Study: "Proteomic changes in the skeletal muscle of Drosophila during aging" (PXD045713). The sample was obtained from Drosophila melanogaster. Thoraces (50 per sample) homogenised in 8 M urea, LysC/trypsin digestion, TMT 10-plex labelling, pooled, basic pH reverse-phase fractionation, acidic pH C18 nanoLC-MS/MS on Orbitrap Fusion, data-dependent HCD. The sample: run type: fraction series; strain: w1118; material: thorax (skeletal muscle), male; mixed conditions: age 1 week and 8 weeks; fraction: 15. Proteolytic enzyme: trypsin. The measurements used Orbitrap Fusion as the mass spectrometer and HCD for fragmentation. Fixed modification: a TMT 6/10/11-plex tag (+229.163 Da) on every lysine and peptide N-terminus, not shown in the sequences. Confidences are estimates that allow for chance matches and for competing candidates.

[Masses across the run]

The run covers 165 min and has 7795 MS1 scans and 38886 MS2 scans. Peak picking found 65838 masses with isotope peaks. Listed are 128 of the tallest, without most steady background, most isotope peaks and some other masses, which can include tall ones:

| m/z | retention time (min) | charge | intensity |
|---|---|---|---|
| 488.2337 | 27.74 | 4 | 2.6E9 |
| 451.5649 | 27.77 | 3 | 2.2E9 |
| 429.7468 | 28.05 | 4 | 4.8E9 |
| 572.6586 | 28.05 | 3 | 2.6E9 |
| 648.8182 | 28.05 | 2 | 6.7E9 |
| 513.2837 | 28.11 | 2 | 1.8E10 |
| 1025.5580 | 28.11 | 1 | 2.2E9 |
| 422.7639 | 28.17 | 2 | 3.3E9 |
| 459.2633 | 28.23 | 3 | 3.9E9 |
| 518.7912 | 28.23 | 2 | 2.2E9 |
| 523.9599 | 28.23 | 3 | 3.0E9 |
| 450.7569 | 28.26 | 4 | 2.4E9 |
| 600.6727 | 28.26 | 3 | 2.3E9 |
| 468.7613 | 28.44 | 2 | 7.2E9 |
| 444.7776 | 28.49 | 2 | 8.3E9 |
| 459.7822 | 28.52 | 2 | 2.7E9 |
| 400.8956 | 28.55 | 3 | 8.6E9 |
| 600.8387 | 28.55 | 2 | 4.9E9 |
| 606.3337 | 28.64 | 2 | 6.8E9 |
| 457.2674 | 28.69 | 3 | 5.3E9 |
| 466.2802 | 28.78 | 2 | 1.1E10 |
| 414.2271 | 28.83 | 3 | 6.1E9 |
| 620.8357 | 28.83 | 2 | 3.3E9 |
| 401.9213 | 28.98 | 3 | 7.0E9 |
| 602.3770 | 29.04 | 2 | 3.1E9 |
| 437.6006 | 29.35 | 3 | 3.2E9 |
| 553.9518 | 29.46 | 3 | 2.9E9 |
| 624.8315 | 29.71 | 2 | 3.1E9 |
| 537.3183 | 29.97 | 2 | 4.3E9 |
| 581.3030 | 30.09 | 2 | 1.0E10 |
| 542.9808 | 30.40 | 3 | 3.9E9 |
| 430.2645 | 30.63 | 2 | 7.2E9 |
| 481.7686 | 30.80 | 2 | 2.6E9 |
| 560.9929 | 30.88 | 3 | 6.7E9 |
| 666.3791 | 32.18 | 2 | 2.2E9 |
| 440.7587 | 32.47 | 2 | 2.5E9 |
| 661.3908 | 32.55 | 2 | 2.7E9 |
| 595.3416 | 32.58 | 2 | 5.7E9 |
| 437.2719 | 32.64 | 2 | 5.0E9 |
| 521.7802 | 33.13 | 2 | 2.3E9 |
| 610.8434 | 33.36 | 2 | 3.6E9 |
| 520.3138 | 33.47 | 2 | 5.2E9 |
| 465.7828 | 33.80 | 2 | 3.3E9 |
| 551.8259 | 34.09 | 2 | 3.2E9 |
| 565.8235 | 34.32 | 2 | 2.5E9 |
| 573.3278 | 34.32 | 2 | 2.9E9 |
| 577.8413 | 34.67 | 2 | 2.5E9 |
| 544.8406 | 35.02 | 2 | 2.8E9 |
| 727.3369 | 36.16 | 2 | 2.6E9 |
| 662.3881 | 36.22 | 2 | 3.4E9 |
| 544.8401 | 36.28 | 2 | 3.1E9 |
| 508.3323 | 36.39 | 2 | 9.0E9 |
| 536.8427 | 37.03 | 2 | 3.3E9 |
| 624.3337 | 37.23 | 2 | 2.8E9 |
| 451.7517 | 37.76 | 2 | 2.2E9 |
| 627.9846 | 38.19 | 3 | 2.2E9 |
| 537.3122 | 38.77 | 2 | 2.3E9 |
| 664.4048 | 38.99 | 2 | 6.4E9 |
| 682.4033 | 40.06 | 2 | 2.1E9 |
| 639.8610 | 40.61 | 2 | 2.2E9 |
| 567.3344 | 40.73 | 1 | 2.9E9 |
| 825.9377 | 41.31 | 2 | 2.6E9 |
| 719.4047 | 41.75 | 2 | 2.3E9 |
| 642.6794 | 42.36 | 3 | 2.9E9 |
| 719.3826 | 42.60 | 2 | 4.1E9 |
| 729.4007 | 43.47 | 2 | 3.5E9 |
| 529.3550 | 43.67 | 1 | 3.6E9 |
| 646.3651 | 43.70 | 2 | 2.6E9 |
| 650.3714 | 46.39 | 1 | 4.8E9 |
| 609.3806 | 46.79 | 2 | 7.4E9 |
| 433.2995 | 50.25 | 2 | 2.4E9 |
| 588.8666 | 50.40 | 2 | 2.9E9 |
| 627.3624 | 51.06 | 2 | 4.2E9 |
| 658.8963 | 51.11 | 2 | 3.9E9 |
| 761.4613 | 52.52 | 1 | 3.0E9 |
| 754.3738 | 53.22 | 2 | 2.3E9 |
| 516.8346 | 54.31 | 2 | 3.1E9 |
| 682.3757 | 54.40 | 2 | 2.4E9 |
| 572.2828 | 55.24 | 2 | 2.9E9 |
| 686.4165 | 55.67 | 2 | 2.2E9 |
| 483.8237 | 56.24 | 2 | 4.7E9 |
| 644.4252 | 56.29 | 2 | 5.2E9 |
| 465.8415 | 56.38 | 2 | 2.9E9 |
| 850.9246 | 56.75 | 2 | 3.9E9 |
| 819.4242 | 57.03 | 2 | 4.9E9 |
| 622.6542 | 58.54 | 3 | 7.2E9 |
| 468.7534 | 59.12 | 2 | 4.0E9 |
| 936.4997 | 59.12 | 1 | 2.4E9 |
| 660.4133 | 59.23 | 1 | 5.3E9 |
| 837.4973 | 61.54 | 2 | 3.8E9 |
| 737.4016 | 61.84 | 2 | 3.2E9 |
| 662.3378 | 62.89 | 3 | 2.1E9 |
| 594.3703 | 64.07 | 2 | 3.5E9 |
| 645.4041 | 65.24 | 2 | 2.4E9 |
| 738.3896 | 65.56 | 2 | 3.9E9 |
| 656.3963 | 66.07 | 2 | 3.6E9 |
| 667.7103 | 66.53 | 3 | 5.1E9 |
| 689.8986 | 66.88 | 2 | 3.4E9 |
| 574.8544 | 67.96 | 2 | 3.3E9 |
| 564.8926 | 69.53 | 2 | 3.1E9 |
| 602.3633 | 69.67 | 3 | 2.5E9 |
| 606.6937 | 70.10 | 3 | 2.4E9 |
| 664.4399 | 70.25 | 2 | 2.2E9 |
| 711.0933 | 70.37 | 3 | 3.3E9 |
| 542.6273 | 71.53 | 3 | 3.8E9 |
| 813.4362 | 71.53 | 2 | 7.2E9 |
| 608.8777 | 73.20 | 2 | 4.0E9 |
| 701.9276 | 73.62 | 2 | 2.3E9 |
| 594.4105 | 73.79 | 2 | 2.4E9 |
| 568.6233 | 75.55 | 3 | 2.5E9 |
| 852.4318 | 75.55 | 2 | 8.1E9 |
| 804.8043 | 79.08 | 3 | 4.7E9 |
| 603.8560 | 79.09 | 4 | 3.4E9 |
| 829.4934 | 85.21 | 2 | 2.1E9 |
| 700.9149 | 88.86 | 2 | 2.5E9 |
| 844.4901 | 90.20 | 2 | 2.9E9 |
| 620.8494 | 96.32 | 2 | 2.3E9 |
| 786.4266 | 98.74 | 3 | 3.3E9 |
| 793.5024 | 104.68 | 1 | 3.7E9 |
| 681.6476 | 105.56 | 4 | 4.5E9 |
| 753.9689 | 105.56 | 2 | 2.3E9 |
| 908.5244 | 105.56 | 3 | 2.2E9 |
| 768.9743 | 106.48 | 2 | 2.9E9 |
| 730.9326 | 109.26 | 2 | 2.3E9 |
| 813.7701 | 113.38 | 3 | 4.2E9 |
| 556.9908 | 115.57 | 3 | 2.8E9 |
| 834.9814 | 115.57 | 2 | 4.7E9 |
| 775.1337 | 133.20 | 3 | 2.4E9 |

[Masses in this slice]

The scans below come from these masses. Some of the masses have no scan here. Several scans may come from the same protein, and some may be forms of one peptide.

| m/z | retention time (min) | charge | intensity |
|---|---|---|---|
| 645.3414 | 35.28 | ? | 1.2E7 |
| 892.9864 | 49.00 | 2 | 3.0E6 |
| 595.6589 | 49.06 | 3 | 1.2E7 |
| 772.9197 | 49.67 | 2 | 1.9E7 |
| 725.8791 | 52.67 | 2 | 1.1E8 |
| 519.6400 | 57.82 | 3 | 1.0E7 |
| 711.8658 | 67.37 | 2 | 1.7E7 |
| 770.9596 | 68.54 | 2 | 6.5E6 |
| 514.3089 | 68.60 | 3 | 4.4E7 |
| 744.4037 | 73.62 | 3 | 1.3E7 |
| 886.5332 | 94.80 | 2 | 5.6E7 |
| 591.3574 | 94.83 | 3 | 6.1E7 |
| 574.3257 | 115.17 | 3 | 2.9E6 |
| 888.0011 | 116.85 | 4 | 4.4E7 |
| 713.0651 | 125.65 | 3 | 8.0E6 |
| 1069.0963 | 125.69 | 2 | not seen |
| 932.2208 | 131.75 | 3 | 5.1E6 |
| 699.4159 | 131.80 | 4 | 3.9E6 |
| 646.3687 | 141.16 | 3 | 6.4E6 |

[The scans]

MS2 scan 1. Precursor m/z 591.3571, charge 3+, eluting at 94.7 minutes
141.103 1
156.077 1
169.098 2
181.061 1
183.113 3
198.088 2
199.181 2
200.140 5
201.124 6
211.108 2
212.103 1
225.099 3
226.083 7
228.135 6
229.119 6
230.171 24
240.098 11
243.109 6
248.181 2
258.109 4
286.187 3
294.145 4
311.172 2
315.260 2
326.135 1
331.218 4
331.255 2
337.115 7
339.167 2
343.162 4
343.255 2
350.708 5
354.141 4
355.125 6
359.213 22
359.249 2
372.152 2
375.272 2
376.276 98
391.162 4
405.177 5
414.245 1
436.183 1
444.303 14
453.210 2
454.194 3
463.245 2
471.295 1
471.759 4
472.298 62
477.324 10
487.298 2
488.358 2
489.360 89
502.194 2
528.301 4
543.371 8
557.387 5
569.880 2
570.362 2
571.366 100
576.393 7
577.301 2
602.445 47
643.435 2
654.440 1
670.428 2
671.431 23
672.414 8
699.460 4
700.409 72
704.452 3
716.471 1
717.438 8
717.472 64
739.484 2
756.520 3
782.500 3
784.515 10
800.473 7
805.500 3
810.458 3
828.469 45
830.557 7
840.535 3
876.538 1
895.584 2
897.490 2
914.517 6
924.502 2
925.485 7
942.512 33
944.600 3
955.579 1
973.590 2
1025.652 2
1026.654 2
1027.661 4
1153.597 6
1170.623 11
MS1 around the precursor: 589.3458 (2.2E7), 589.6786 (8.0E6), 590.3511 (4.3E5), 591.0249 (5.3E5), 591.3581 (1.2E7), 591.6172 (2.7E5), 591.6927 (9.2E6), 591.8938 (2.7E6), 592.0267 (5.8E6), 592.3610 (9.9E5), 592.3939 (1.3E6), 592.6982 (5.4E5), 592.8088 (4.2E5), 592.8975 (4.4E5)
Peak labels:
  376.276 y1 +K
  489.360 y2 +L
  602.445 y3 +L
  717.472 y4 +D
  830.557 y5 +L
  944.600 y6 +N
  359.213 b1 +E
  472.298 b2 +I
  571.366 b3 +V
  700.409 b4 +E
  828.469 b5 +Q
  942.512 b6 +N
  1170.623 b8 +LD
  359.249 y1-NH3
  699.460 y4-H2O
  810.458 b5-H2O
  924.502 b6-H2O
  925.485 b6-NH3
  1153.597 b8-NH3
  331.218 a1
  444.303 a2
  543.371 a3
  672.414 a4
  800.473 a5
  914.517 a6
  200.140 int NL-CO
  201.124 int VE-CO
  211.108 int VE-H2O
  228.135 int NL
  229.119 int VE
  240.098 int EQ-H2O
  243.109 int QN
  258.109 int EQ
  343.162 int NLD
  354.141 int EQN-H2O
  372.152 int EQN
  230.171 whole tag
Proposed peptide: EIVEQNLDLLK - almost certain, 99%
Source protein: Lipid droplet-associated hydrolase (sturkopf, Q9W0H3)

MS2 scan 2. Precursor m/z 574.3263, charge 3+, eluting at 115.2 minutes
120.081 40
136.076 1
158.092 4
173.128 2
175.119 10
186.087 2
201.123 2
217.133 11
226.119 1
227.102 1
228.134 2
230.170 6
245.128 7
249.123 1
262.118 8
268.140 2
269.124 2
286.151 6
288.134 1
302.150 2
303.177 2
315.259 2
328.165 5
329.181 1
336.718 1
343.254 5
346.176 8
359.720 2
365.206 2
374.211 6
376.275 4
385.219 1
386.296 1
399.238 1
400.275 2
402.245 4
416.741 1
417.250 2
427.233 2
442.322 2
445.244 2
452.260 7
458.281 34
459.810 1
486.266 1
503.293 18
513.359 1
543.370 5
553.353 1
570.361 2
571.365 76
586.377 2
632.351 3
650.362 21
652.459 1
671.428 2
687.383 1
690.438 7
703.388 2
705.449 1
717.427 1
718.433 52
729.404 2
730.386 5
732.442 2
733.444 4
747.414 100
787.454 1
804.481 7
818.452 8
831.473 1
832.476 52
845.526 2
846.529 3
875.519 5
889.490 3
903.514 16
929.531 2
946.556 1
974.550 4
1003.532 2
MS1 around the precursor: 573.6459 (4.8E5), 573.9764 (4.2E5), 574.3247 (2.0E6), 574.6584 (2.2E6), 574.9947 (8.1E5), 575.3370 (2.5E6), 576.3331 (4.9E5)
Peak labels:
  175.119 y1 +R
  303.177 y2 +Q
  402.245 y3 +V
  503.293 y4 +T
  650.362 y5 +F
  747.414 y6 +P
  374.211 y6++
  818.452 y7 +A
  889.490 y8 +A
  445.244 y8++
  1003.532 y9 +N
  632.351 y11++ +LF
  343.254 b1 +L
  458.281 b2 +D
  571.365 b3 +L
  718.433 b4 +F
  832.476 b5 +N
  903.514 b6 +A
  974.550 b7 +A
  158.092 y1-NH3
  286.151 y2-NH3
  385.219 y3-NH3
  486.266 y4-NH3
  729.404 y6-H2O
  730.386 y6-NH3
  365.206 y6-H2O++
  553.353 b3-H2O
  315.259 a1
  543.370 a3
  690.438 a4
  804.481 a5
  875.519 a6
  946.556 a7
  173.128 int TV-CO
  186.087 int NA
  201.123 int TV
  217.133 int PF-CO
  228.134 int VQ
  245.128 int PF
  249.123 int FT
  262.118 int FN
  328.165 int PFT-H2O
  329.181 int TVQ
  346.176 int PFT
  120.081 F immonium
  230.170 whole tag
Proposed peptide: LDLFNAAPFTVQR - almost certain, 99%
Source protein: Serine/threonine-protein phosphatase 4 regulatory subunit 2 (PPP4R2r, Q9W2U4)

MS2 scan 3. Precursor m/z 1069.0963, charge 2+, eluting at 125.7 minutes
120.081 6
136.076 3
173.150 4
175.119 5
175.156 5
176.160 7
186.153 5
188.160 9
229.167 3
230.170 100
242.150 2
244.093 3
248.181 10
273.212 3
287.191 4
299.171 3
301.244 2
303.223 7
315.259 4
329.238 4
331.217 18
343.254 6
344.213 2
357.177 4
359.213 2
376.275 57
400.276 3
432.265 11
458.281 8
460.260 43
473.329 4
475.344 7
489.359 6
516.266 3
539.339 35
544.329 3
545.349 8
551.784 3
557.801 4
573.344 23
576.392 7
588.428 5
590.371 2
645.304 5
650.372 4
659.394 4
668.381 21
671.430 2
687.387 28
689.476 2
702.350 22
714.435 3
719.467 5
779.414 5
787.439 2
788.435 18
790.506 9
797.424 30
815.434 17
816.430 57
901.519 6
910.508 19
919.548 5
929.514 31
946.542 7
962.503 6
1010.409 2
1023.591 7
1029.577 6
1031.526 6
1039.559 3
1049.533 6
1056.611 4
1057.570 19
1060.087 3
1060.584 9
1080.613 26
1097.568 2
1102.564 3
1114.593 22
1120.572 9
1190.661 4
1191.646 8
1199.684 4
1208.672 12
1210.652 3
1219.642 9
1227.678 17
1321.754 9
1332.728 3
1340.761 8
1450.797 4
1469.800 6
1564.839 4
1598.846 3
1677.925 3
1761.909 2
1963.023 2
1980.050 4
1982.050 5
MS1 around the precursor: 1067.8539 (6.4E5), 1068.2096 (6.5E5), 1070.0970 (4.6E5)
Peak labels:
  376.275 y1 +K
  539.339 y2 +Y
  668.381 y3 +E
  797.424 y4 +E
  910.508 y5 +I
  1023.591 y6 +L
  1080.613 y7 +G
  1208.672 y8 +Q
  1321.754 y9 +L
  1450.797 y10 +E
  1564.839 y11 +N
  1677.925 y12 +L
  331.217 b1 +T
  460.260 b2 +E
  573.344 b3 +L
  687.387 b4 +N
  816.430 b5 +E
  929.514 b6 +L
  1057.570 b7 +Q
  1114.593 b8 +G
  1227.678 b9 +L
  1340.761 b10 +I
  1469.800 b11 +E
  1598.846 b12 +E
  1761.909 b13 +Y
  650.372 y3-H2O
  779.414 y4-H2O
  1190.661 y8-H2O
  1191.646 y8-NH3
  1039.559 b7-H2O
  1097.568 b8-NH3
  1210.652 b9-NH3
  303.223 a1
  432.265 a2
  545.349 a3
  659.394 a4
  788.435 a5
  901.519 a6
  1029.577 a7
  1199.684 a9
  1060.087 precursor-H2O++
  1060.584 precursor-NH3++
  242.150 int LQ
  244.093 int NE
  299.171 int LQG
  357.177 int ELN
  136.076 Y immonium
  230.170 whole tag
Proposed peptide: TELNELQGLIEEYK - almost certain, 99%
Source protein: GH05177p (AAF46535, Q9W302)

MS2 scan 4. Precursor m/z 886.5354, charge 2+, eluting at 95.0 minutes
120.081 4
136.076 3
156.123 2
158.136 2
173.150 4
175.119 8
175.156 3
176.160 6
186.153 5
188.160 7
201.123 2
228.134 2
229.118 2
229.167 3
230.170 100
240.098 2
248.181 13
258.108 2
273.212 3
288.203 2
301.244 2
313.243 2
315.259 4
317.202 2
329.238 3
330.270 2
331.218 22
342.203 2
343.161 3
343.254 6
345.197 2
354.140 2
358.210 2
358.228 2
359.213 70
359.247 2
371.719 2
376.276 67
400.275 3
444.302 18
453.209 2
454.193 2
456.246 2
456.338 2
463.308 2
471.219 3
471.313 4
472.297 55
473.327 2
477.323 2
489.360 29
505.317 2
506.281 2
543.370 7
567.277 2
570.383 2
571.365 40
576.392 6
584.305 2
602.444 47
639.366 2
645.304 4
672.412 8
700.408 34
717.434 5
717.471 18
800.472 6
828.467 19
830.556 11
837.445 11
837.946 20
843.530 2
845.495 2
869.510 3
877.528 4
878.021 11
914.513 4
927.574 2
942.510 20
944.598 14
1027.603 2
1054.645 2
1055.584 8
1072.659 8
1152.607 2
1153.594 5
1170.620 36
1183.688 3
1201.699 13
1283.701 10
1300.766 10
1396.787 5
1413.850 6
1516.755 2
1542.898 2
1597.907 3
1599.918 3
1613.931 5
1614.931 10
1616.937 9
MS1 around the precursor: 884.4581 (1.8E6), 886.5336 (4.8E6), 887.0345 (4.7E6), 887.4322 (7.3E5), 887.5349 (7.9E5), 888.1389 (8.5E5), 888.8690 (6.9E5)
Same neutral mass as scan 1, in a different charge state and at about the same time. The peaks in common include that scan's b6, b8, y1, y2, y3, y4, y5 and y6.
Peak labels:
  376.276 y1 +K
  489.360 y2 +L
  602.444 y3 +L
  717.471 y4 +D
  830.556 y5 +L
  944.598 y6 +N
  1072.659 y7 +Q
  1201.699 y8 +E
  1300.766 y9 +V
  1413.850 y10 +I
  359.213 b1 +E
  472.297 b2 +I
  571.365 b3 +V
  700.408 b4 +E
  828.467 b5 +Q
  942.510 b6 +N
  1055.584 b7 +L
  1170.620 b8 +D
  1283.701 b9 +L
  1396.787 b10 +L
  359.247 y1-NH3
  927.574 y6-NH3
  1054.645 y7-H2O
  1183.688 y8-H2O
  1152.607 b8-H2O
  1153.594 b8-NH3
  331.218 a1
  444.302 a2
  543.370 a3
  672.412 a4
  800.472 a5
  914.513 a6
  1027.603 a7
  877.528 precursor-H2O++
  878.021 precursor-NH3++
  201.123 int VE-CO
  228.134 int NL
  229.118 int VE
  240.098 int EQ-H2O
  258.108 int EQ
  342.203 int IVE
  343.161 int NLD
  456.246 int NLDL
  471.219 int VEQN
  230.170 whole tag
Proposed peptide: EIVEQNLDLLK - almost certain, 99%
Source protein: Lipid droplet-associated hydrolase (sturkopf, Q9W0H3)

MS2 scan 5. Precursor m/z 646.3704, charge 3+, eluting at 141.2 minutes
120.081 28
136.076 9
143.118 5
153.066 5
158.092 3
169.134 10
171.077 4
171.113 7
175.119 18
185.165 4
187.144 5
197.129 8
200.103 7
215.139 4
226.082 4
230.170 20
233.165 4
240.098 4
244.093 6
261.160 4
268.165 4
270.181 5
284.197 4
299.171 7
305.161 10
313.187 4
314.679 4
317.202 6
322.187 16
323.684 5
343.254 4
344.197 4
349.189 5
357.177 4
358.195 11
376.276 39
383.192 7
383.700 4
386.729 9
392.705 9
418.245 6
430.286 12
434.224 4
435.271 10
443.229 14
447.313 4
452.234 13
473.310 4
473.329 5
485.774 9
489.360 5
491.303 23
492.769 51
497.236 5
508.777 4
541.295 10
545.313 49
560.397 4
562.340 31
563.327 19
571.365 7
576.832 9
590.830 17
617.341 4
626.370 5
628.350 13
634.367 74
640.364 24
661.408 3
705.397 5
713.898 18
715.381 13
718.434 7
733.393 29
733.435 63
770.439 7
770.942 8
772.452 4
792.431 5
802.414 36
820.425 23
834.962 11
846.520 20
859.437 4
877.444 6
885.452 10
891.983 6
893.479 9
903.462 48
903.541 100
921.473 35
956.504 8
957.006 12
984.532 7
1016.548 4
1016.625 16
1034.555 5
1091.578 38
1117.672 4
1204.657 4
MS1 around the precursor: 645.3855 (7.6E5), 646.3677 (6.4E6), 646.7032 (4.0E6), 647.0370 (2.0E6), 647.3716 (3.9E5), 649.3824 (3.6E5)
Peak labels:
  175.119 y1 +R
  322.187 y2 +F
  435.271 y3 +L
  563.327 y4 +Q
  634.367 y5 +A
  733.435 y6 +V
  846.520 y7 +L
  903.541 y8 +G
  1016.625 y9 +L
  1117.672 y10 +T
  317.202 b1 +S
  430.286 b2 +I
  545.313 b3 +D
  733.393 b5 +TS
  820.425 b6 +S
  921.473 b7 +T
  1034.555 b8 +L
  1091.578 b9 +G
  1204.657 b10 +L
  158.092 y1-NH3
  305.161 y2-NH3
  418.245 y3-NH3
  617.341 y5-NH3
  628.350 b4-H2O
  715.381 b5-H2O
  802.414 b6-H2O
  903.462 b7-H2O
  1016.548 b8-H2O
  705.397 a5
  792.431 a6
  893.479 a7
  640.364 precursor-H2O+++
  143.118 int LG-CO
  171.113 int LG
  187.144 int TL-CO
  197.129 int TL-H2O
  200.103 int AQ
  215.139 int TL
  233.165 int LF-CO
  261.160 int LF
  270.181 int GLV
  284.197 int LGL
  299.171 int VAQ
  313.187 int AQL
  120.081 F immonium
  230.170 whole tag
Proposed peptide: SIDTSSTLGLVAQLFR - almost certain, 99%
Source protein: Zinc finger FYVE domain-containing protein (Sara, Q960V6)

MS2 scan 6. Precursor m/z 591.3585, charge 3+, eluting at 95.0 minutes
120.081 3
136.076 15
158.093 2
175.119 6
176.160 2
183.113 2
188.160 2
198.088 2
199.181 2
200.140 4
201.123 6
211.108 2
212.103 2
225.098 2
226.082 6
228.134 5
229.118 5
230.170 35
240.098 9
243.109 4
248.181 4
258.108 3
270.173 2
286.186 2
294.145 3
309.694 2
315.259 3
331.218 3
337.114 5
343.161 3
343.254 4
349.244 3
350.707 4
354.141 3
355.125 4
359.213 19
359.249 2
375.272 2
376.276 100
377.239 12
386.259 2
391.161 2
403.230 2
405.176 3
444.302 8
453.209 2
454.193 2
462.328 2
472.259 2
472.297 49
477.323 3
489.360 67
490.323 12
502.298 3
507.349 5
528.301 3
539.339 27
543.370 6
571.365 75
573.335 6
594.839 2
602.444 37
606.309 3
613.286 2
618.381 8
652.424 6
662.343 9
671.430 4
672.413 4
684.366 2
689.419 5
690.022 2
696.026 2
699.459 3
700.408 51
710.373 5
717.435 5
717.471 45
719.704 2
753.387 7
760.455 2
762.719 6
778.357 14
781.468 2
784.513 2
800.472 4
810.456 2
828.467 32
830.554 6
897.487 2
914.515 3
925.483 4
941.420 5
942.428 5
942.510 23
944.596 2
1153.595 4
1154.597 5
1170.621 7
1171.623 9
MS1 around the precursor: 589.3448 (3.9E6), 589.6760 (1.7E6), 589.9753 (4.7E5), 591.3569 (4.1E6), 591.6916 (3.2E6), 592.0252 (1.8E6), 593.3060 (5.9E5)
The same neutral mass as scan 4, in a different charge state and at about the same time. Recurring here: scan 4's b6, b8, y1, y2, y3, y4, y5 and y6.
Peak labels:
  376.276 y1 +K
  489.360 y2 +L
  602.444 y3 +L
  717.471 y4 +D
  830.554 y5 +L
  944.596 y6 +N
  359.213 b1 +E
  472.297 b2 +I
  571.365 b3 +V
  700.408 b4 +E
  828.467 b5 +Q
  942.510 b6 +N
  1170.621 b8 +LD
  359.249 y1-NH3
  699.459 y4-H2O
  810.456 b5-H2O
  925.483 b6-NH3
  1153.595 b8-NH3
  331.218 a1
  444.302 a2
  543.370 a3
  672.413 a4
  800.472 a5
  914.515 a6
  200.140 int NL-CO
  201.123 int VE-CO
  211.108 int VE-H2O
  228.134 int NL
  229.118 int VE
  240.098 int EQ-H2O
  243.109 int QN
  258.108 int EQ
  343.161 int NLD
  230.170 whole tag
  1154.597 b8-NH3 isotope
  1171.623 b8 isotope
Proposed peptide: EIVEQNLDLLK - almost certain, 99%
Source protein: Lipid droplet-associated hydrolase (sturkopf, Q9W0H3)

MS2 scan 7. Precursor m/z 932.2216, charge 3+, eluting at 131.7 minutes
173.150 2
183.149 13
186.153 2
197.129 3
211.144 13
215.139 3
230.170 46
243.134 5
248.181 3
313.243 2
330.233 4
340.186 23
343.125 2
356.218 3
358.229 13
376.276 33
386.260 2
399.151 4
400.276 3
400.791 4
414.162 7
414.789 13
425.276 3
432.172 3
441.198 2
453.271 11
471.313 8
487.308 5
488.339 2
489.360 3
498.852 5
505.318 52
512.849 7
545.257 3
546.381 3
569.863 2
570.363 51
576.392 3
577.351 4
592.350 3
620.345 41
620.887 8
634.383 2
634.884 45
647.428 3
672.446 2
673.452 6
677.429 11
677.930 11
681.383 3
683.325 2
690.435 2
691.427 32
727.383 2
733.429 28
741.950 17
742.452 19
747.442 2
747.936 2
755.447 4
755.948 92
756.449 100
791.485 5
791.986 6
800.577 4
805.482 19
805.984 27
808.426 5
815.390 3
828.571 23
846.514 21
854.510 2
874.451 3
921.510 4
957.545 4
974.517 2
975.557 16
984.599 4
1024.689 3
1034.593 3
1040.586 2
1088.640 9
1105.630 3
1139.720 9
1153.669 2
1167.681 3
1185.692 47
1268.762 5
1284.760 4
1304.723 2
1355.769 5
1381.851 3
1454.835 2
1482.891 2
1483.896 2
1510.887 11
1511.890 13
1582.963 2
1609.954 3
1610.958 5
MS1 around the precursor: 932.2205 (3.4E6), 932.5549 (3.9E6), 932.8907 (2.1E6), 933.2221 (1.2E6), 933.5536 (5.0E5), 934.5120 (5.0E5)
Peak labels:
  376.276 y1 +K
  505.318 y2 +E
  620.345 y3 +D
  733.429 y4 +I
  846.514 y5 +L
  975.557 y6 +E
  1088.640 y7 +L
  1185.692 y8 +P
  1284.760 y9 +V
  358.229 b1 +Q
  471.313 b2 +L
  828.571 b3 +K
  414.789 b3++
  1024.689 b5 +PV
  512.849 b5++
  1139.720 b6 +D
  570.363 b6++
  1268.762 b7 +E
  634.884 b7++
  1381.851 b8 +L
  691.427 b8++
  1510.887 b9 +E
  755.948 b9++
  1609.954 b10 +V
  805.482 b10++
  487.308 y2-H2O
  957.545 y6-H2O
  1167.681 y8-H2O
  1153.669 y16-H2O++
  330.233 a1
  800.577 a3
  1482.891 a9
  183.149 int PL-CO
  197.129 int PV
  211.144 int PL
  215.139 int EL-CO
  243.134 int EL
  340.186 int PLE
  356.218 int LEL
  441.198 int PVDE
  453.271 int PLEL
  681.383 int PLELID
  683.325 int PVDELE
  230.170 whole tag
  756.449 b9++ isotope
  805.984 b10++ isotope
  1483.896 a9 isotope
  1511.890 b9 isotope
  1610.958 b10 isotope
Proposed peptide: QLKPVDELEVPLELIDEK - almost certain, 99%
Source protein: Large ribosomal subunit protein mL40 (mRpL40, Q9VGP7)

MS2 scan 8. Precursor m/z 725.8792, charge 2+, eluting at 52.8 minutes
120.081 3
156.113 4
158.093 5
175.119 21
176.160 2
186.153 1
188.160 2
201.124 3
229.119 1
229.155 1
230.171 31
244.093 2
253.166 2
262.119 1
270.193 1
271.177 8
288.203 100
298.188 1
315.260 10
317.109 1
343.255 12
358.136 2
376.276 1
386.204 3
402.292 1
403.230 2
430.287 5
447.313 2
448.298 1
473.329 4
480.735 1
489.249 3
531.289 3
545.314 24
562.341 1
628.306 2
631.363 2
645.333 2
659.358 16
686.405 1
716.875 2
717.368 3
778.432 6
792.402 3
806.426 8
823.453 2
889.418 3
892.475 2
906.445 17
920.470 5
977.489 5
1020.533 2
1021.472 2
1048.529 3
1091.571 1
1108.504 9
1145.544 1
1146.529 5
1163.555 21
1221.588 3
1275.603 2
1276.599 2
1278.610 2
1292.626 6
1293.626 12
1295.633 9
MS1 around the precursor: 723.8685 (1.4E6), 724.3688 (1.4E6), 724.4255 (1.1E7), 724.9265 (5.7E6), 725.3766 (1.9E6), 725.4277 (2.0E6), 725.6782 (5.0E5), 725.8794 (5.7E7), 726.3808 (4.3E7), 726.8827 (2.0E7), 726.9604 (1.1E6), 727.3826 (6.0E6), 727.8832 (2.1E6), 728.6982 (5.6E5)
Peak labels:
  175.119 y1 +R
  288.203 y2 +L
  403.230 y3 +D
  531.289 y5 +GA
  645.333 y6 +N
  792.402 y7 +F
  906.445 y8 +N
  1021.472 y9 +D
  1108.504 y10 +S
  343.255 b1 +L
  430.287 b2 +S
  545.314 b3 +D
  659.358 b4 +N
  806.426 b5 +F
  920.470 b6 +N
  977.489 b7 +G
  1048.529 b8 +A
  1163.555 b9 +D
  158.093 y1-NH3
  270.193 y2-H2O
  271.177 y2-NH3
  386.204 y3-NH3
  628.306 y6-NH3
  889.418 y8-NH3
  1145.544 b9-H2O
  1146.529 b9-NH3
  315.260 a1
  402.292 a2
  631.363 a4
  778.432 a5
  892.475 a6
  1020.533 a8
  716.875 precursor-H2O++
  717.368 precursor-NH3++
  201.124 int DL-CO
  229.119 int DL
  244.093 int GAD
  262.119 int NF
  317.109 int SDN
  358.136 int NGAD
  120.081 F immonium
  230.171 whole tag
Proposed peptide: LSDNFNGADLR - almost certain, 99%
Source protein: LP16188p (Rpt4-RA, C1C3F8)

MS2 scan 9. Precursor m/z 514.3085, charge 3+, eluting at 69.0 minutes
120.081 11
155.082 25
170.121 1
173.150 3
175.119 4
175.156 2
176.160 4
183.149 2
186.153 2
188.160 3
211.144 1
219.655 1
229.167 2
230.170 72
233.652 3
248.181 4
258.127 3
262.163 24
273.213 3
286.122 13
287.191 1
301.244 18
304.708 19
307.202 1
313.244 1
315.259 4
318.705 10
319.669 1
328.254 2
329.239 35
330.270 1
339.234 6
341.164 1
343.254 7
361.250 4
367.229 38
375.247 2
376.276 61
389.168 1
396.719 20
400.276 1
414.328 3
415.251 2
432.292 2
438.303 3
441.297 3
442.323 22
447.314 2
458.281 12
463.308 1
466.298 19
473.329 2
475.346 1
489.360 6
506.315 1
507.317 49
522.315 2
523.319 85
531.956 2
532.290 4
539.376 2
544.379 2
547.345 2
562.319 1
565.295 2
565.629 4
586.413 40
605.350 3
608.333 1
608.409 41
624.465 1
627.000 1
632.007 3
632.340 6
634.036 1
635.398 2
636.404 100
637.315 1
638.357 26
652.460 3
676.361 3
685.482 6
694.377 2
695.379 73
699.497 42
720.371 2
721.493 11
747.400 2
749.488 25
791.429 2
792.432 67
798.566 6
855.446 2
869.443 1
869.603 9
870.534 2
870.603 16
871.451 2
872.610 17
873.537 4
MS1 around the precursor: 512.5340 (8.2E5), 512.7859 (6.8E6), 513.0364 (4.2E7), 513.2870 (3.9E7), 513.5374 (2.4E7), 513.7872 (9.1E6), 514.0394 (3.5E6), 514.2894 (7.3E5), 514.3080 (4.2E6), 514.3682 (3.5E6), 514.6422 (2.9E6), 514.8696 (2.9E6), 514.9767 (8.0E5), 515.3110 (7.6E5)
Peak labels:
  376.276 y1 +K
  507.317 y2 +M
  638.357 y3 +M
  695.379 y4 +G
  792.432 y5 +P
  396.719 y5++
  367.229 b1 +H
  466.298 b2 +V
  233.652 b2++
  523.319 b3 +G
  262.163 b3++
  636.404 b4 +L
  318.705 b4++
  749.488 b5 +I
  375.247 b5++
  339.234 a1
  438.303 a2
  608.409 a4
  721.493 a5
  155.082 int PG
  183.149 int IP-CO
  211.144 int IP
  286.122 int PGM
  230.170 whole tag
Proposed peptide: HVGLIPGMMK - almost certain, 99%
Source protein: GEO08987p1 (Dmel\CG5323, Q7JVK8)

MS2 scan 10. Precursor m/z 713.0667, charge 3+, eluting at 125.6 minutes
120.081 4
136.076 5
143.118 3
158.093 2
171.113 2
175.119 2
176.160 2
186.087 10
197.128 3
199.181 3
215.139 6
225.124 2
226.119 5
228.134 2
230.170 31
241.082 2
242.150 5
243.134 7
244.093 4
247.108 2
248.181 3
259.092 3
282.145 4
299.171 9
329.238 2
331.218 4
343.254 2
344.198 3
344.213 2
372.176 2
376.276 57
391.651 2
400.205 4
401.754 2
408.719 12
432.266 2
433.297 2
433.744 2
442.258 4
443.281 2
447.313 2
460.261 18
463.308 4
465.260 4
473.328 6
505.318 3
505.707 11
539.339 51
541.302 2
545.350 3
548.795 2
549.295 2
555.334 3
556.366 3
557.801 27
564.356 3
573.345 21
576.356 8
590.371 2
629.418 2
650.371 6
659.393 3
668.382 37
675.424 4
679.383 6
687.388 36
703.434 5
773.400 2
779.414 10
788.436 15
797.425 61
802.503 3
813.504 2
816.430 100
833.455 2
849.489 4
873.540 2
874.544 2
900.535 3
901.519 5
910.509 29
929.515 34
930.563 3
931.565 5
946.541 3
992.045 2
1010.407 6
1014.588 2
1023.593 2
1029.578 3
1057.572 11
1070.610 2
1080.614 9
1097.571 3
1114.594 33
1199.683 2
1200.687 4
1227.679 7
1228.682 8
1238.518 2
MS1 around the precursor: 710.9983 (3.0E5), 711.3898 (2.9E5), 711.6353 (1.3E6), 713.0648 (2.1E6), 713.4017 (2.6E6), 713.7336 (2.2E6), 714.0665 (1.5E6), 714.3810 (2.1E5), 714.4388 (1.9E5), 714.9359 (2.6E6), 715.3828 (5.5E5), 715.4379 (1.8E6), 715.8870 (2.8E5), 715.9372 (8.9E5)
The same neutral mass as scan 3, at another charge and at about the same time. The peaks in common include that scan's b9, y1, y2, y3, y4, y5, y6 and y7.
Peak labels:
  376.276 y1 +K
  539.339 y2 +Y
  668.382 y3 +E
  797.425 y4 +E
  910.509 y5 +I
  1023.593 y6 +L
  1080.614 y7 +G
  331.218 b1 +T
  460.261 b2 +E
  573.345 b3 +L
  687.388 b4 +N
  816.430 b5 +E
  929.515 b6 +L
  1057.572 b7 +Q
  1114.594 b8 +G
  1227.679 b9 +L
  650.371 y3-H2O
  779.414 y4-H2O
  555.334 b3-H2O
  1097.571 b8-NH3
  432.266 a2
  545.350 a3
  659.393 a4
  788.436 a5
  901.519 a6
  1029.578 a7
  1199.683 a9
  143.118 int GL-CO
  158.093 int QG-CO
  171.113 int GL
  186.087 int QG
  215.139 int EL-CO
  225.124 int EL-H2O
  228.134 int LN
  241.082 int EE-H2O
  242.150 int LQ
  243.134 int EL
  244.093 int NE
  259.092 int EE
  299.171 int LQG
  372.176 int IEE
  136.076 Y immonium
  230.170 whole tag
  1228.682 b9 isotope
Proposed peptide: TELNELQGLIEEYK - almost certain, 99%
Source protein: GH05177p (AAF46535, Q9W302)

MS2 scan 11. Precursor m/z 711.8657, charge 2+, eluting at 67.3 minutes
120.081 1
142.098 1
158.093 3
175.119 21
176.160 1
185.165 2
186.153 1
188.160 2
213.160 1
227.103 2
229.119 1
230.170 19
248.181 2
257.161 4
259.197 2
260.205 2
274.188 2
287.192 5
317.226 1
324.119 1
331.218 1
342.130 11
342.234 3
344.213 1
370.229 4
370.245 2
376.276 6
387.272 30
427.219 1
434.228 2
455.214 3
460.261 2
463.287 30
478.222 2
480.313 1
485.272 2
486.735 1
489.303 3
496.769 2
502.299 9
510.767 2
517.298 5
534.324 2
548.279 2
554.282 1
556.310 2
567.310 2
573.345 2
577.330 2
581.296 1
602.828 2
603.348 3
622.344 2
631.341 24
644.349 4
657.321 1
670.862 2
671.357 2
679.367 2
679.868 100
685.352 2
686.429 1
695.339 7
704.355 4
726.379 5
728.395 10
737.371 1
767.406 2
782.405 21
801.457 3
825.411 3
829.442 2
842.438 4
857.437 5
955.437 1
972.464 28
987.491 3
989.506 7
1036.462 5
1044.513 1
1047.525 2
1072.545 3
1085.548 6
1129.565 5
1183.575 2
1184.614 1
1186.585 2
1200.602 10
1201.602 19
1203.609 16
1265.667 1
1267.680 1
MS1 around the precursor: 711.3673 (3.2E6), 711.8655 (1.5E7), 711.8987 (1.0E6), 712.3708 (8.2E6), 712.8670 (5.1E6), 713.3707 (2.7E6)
Peak labels:
  175.119 y1 +R
  274.188 y2 +V
  387.272 y3 +L
  502.299 y4 +D
  631.341 y5 +E
  728.395 y6 +P
  842.438 y7 +N
  989.506 y8 +F
  287.192 b1 +G
  434.228 b2 +M(ox)
  581.296 b3 +F
  695.339 b4 +N
  1036.462 b7 +PED
  158.093 y1-NH3
  257.161 y2-NH3
  370.245 y3-NH3
  485.272 y4-NH3
  825.411 y7-NH3
  1072.545 y9-CH4SO
  370.229 b2-CH4SO
  517.298 b3-CH4SO
  857.437 b6-CH4SO
  972.464 b7-CH4SO
  1085.548 b8-CH4SO
  1184.614 b9-CH4SO
  259.197 a1
  679.868 precursor-CH4SO++
  324.119 int PED-H2O
  342.130 int PED
  455.214 int PEDL
  554.282 int PEDLV
  120.081 F immonium
  230.170 whole tag
Proposed peptide: GM(ox)FNPEDLVR - almost certain, 99%
Source protein: V-type proton ATPase subunit F 1 (Vha14-1, Q24583)

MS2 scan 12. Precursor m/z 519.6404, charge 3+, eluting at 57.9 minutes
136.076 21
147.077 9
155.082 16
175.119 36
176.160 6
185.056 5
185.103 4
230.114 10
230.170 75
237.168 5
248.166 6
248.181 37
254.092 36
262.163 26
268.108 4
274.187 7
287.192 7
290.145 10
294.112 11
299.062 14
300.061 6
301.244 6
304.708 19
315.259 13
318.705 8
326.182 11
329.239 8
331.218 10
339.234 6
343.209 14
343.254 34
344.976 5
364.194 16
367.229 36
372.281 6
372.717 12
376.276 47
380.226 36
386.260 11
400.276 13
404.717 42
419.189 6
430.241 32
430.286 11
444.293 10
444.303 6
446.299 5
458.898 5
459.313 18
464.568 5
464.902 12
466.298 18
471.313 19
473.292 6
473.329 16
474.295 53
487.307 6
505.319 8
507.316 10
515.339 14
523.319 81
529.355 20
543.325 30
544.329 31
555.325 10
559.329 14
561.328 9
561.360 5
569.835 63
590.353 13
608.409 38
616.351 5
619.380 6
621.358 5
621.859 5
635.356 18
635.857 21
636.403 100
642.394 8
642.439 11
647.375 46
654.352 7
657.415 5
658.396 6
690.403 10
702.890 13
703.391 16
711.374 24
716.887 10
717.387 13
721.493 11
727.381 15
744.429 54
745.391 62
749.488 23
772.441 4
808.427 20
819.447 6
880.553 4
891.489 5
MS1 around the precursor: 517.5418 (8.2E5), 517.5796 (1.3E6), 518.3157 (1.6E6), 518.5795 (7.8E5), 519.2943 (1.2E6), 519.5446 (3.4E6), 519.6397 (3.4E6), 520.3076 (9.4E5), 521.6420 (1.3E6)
Against scan 9, this peptide measures about 16.00 Da heavier. The peaks in common include that scan's b2, b3, b3++, b4, b4++, b5, y1 and y2. Shifted by that mass, divided by the ion's charge: scan 9's y3 to 654.352, y4 to 711.374, y5 to 808.427, y5++ to 404.717.
Peak labels:
  376.276 y1 +K
  507.316 y2 +M
  654.352 y3 +M(ox)
  711.374 y4 +G
  808.427 y5 +P
  404.717 y5++
  367.229 b1 +H
  466.298 b2 +V
  523.319 b3 +G
  262.163 b3++
  636.403 b4 +L
  318.705 b4++
  749.488 b5 +I
  590.353 y3-CH4SO
  647.375 y4-CH4SO
  744.429 y5-CH4SO
  372.717 y5-CH4SO++
  339.234 a1
  608.409 a4
  721.493 a5
  230.170 whole tag
Proposed peptide: HVGLIPGM(ox)MK - almost certain, 99%
Source protein: GEO08987p1 (Dmel\CG5323, Q7JVK8)

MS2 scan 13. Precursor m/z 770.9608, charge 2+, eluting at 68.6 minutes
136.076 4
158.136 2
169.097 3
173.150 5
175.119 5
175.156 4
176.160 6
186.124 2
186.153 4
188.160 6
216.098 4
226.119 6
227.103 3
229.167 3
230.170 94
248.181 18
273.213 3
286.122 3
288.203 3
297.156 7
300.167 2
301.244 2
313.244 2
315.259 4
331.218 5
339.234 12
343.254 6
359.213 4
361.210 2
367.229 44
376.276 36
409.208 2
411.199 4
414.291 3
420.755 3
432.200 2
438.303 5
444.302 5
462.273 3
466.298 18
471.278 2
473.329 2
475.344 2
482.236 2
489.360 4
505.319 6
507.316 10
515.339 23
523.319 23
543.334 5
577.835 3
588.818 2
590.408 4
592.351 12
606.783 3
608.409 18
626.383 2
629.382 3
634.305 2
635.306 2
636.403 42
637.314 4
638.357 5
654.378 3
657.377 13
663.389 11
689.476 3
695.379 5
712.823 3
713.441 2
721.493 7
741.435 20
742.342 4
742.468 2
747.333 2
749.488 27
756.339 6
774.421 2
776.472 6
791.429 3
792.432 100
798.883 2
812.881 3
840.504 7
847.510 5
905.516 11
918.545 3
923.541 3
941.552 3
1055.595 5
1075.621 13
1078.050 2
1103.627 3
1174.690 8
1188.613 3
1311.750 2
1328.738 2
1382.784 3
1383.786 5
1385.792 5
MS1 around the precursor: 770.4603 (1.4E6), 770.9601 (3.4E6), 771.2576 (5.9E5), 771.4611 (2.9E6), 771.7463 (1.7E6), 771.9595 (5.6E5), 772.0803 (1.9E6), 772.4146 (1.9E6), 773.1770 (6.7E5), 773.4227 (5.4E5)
Same neutral mass as scan 9, in a different charge state and at about the same time. The peaks in common include scan 9's b3, b4, b5, y1, y2, y3, y4 and y5.
Peak labels:
  376.276 y1 +K
  507.316 y2 +M
  638.357 y3 +M
  695.379 y4 +G
  792.432 y5 +P
  905.516 y6 +I
  1075.621 y8 +GL
  1174.690 y9 +V
  367.229 b1 +H
  466.298 b2 +V
  523.319 b3 +G
  636.403 b4 +L
  749.488 b5 +I
  339.234 a1
  438.303 a2
  608.409 a4
  721.493 a5
  286.122 int PGM
  230.170 whole tag
Proposed peptide: HVGLIPGMMK - almost certain, 99%
Source protein: GEO08987p1 (Dmel\CG5323, Q7JVK8)

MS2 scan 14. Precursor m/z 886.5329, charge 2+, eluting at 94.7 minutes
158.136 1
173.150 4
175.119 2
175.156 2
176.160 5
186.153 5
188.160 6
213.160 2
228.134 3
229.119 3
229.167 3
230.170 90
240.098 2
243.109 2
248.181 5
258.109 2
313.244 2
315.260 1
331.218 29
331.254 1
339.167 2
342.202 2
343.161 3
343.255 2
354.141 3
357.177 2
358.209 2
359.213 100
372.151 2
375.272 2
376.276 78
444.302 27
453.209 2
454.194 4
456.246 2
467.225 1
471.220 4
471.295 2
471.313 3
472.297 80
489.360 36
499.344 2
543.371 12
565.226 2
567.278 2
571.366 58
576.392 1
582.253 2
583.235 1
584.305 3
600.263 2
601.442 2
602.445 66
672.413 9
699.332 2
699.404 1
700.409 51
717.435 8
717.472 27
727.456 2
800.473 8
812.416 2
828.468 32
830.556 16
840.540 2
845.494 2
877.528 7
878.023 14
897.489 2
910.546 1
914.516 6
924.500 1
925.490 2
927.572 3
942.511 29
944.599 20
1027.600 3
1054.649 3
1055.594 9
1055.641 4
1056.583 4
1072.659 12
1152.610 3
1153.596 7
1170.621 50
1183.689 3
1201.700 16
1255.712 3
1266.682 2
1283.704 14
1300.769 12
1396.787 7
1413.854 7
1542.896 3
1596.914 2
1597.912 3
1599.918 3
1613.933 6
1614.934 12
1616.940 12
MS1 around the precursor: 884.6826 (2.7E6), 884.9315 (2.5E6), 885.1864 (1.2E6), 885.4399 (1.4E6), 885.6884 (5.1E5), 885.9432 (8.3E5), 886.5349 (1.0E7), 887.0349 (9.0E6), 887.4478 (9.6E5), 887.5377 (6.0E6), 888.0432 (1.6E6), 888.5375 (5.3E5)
The same neutral mass as scan 1, in a different charge state and at about the same time. The peaks in common include scan 1's b6, b8, y1, y2, y3, y4, y5 and y6.
Peak labels:
  376.276 y1 +K
  489.360 y2 +L
  602.445 y3 +L
  717.472 y4 +D
  830.556 y5 +L
  944.599 y6 +N
  1072.659 y7 +Q
  1201.700 y8 +E
  1300.769 y9 +V
  1413.854 y10 +I
  359.213 b1 +E
  472.297 b2 +I
  571.366 b3 +V
  700.409 b4 +E
  828.468 b5 +Q
  942.511 b6 +N
  1055.594 b7 +L
  1170.621 b8 +D
  1283.704 b9 +L
  1396.787 b10 +L
  927.572 y6-NH3
  1054.649 y7-H2O
  1055.641 y7-NH3
  1183.689 y8-H2O
  924.500 b6-H2O
  925.490 b6-NH3
  1152.610 b8-H2O
  1153.596 b8-NH3
  1266.682 b9-NH3
  331.218 a1
  444.302 a2
  543.371 a3
  672.413 a4
  800.473 a5
  914.516 a6
  1027.600 a7
  1255.712 a9
  877.528 precursor-H2O++
  878.023 precursor-NH3++
  213.160 int IV
  228.134 int NL
  229.119 int VE
  240.098 int EQ-H2O
  243.109 int QN
  258.109 int EQ
  339.167 int VEQ-H2O
  342.202 int IVE
  343.161 int NLD
  354.141 int EQN-H2O
  357.177 int VEQ
  372.151 int EQN
  456.246 int NLDL
  471.220 int VEQN
  230.170 whole tag
Proposed peptide: EIVEQNLDLLK - almost certain, 99%
Source protein: Lipid droplet-associated hydrolase (sturkopf, Q9W0H3)

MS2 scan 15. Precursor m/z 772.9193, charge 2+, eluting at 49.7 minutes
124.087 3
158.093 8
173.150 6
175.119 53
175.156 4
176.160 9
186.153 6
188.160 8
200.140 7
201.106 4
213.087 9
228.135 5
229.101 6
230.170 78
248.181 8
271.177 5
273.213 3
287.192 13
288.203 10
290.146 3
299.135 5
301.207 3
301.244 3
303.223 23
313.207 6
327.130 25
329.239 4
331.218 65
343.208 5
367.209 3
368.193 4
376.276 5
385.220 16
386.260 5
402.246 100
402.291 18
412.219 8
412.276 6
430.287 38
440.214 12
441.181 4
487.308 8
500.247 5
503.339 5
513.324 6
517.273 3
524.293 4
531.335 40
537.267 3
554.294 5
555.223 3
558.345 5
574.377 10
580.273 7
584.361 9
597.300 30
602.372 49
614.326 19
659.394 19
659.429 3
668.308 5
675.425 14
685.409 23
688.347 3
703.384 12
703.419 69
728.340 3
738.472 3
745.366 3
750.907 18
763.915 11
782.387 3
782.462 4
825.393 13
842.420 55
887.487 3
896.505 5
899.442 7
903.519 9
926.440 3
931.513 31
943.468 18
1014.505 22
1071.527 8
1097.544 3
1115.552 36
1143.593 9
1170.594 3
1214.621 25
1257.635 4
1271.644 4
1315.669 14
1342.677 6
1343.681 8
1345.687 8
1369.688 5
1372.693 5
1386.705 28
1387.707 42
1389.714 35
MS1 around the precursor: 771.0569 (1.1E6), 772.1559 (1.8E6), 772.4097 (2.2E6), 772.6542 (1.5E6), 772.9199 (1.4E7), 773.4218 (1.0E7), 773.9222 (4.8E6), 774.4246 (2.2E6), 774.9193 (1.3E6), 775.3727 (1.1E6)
Peak labels:
  175.119 y1 +R
  288.203 y2 +L
  402.246 y3 +N
  517.273 y4 +D
  614.326 y5 +P
  745.366 y6 +M
  842.420 y7 +P
  943.468 y8 +T
  1014.505 y9 +A
  1115.552 y10 +T
  1214.621 y11 +V
  331.218 b1 +T
  430.287 b2 +V
  531.335 b3 +T
  602.372 b4 +A
  703.419 b5 +T
  931.513 b7 +PM
  1143.593 b9 +PD
  1257.635 b10 +N
  158.093 y1-NH3
  271.177 y2-NH3
  385.220 y3-NH3
  500.247 y4-NH3
  597.300 y5-NH3
  728.340 y6-NH3
  825.393 y7-NH3
  926.440 y8-NH3
  1097.544 y10-H2O
  412.276 b2-H2O
  513.324 b3-H2O
  584.361 b4-H2O
  685.409 b5-H2O
  782.462 b6-H2O
  303.223 a1
  402.291 a2
  503.339 a3
  574.377 a4
  675.425 a5
  903.519 a7
  763.915 precursor-H2O++
  200.140 int NL-CO
  201.106 int PM-CO
  213.087 int PD
  228.135 int NL
  229.101 int PM
  327.130 int PDN
  440.214 int PDNL
  441.181 int PMPD
  555.223 int PMPDN
  668.308 int PMPDNL
  230.170 whole tag
Proposed peptide: TVTATPMPDNLR - almost certain, 99%
Source protein: LP16188p (Rpt4-RA, C1C3F8)

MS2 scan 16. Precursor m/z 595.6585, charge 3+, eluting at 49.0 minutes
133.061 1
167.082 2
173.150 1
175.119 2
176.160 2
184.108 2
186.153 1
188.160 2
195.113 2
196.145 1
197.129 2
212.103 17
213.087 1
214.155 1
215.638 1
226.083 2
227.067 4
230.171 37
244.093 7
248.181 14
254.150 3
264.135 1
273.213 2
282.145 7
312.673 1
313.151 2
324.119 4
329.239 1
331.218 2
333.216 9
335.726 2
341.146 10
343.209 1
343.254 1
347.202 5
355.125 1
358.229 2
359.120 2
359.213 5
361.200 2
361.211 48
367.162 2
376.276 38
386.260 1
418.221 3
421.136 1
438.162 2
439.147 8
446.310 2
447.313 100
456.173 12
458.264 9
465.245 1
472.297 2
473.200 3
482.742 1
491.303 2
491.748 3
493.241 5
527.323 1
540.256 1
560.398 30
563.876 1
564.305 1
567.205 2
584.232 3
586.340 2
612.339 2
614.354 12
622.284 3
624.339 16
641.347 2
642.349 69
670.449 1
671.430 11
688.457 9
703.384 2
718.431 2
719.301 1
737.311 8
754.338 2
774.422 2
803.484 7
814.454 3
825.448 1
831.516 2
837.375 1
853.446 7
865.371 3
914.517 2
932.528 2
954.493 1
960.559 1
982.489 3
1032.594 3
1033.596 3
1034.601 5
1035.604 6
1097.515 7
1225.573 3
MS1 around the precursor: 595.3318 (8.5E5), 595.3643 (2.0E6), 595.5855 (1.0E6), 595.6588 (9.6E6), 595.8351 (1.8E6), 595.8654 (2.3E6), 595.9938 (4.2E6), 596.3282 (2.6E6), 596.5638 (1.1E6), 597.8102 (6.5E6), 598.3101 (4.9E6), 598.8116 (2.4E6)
Peak labels:
  376.276 y1 +K
  447.313 y2 +A
  560.398 y3 +I
  688.457 y4 +Q
  803.484 y5 +D
  932.528 y6 +E
  361.211 b1 +M
  458.264 b2 +P
  642.349 b4 +PS
  853.446 b6 +PN
  982.489 b7 +E
  1097.515 b8 +D
  1225.573 b9 +Q
  670.449 y4-H2O
  671.430 y4-NH3
  914.517 y6-H2O
  624.339 b4-H2O
  333.216 a1
  527.323 a3
  614.354 a4
  825.448 a6
  954.493 a7
  184.108 int PN-CO
  195.113 int PP
  212.103 int PN
  226.083 int NE-H2O
  244.093 int NE
  264.135 int PPS-H2O
  282.145 int PPS
  341.146 int PNE
  359.120 int NED
  456.173 int PNED
  493.241 int PPSPN
  584.232 int PNEDQ
  622.284 int PPSPNE
  230.171 whole tag
Proposed peptide: MPPSPNEDQIAK - almost certain, 99%
Source protein: GEO08987p1 (Dmel\CG5323, Q7JVK8)

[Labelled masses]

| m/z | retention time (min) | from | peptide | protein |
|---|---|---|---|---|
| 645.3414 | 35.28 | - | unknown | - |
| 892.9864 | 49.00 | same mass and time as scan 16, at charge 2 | MPPSPNEDQIAK | GEO08987p1 (Q7JVK8) |
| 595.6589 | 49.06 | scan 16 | MPPSPNEDQIAK | GEO08987p1 (Q7JVK8) |
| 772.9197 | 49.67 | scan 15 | TVTATPMPDNLR | Rpt4-RA |
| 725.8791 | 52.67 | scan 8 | LSDNFNGADLR | Rpt4-RA |
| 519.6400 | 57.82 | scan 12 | HVGLIPGM(ox)MK | GEO08987p1 (Q7JVK8) |
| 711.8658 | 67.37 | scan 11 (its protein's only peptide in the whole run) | GM(ox)FNPEDLVR | Vha14-1 (rests on one peptide) |
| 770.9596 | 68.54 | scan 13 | HVGLIPGMMK | GEO08987p1 (Q7JVK8) |
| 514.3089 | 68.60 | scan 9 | HVGLIPGMMK | GEO08987p1 (Q7JVK8) |
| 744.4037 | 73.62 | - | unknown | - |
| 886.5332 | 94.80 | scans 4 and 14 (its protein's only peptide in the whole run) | EIVEQNLDLLK | sturkopf (rests on one peptide) |
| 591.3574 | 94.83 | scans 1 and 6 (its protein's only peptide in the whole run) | EIVEQNLDLLK | sturkopf (rests on one peptide) |
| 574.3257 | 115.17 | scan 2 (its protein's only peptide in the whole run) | LDLFNAAPFTVQR | PPP4R2r (rests on one peptide) |
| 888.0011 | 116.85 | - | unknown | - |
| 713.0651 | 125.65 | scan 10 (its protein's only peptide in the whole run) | TELNELQGLIEEYK | GH05177p (Q9W302) (rests on one peptide) |
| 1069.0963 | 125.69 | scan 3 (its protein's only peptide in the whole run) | TELNELQGLIEEYK | GH05177p (Q9W302) (rests on one peptide) |
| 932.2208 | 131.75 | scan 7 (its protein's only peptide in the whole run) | QLKPVDELEVPLELIDEK | mRpL40 (rests on one peptide) |
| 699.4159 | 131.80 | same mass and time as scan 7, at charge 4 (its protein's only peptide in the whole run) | QLKPVDELEVPLELIDEK | mRpL40 (rests on one peptide) |
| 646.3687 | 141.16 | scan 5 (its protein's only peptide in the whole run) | SIDTSSTLGLVAQLFR | Sara (rests on one peptide) |

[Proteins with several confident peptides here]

- Scans 8 and 15: 2 peptides of LP16188p (Rpt4-RA, C1C3F8). These scans cover residues 11-22 and 351-361 of its 406 residues.
- Scans 9, 12, 13 and 16: 2 peptides of GEO08987p1 (Dmel\CG5323, Q7JVK8). These scans cover residues 94-105 and 121-130 of its 146 residues.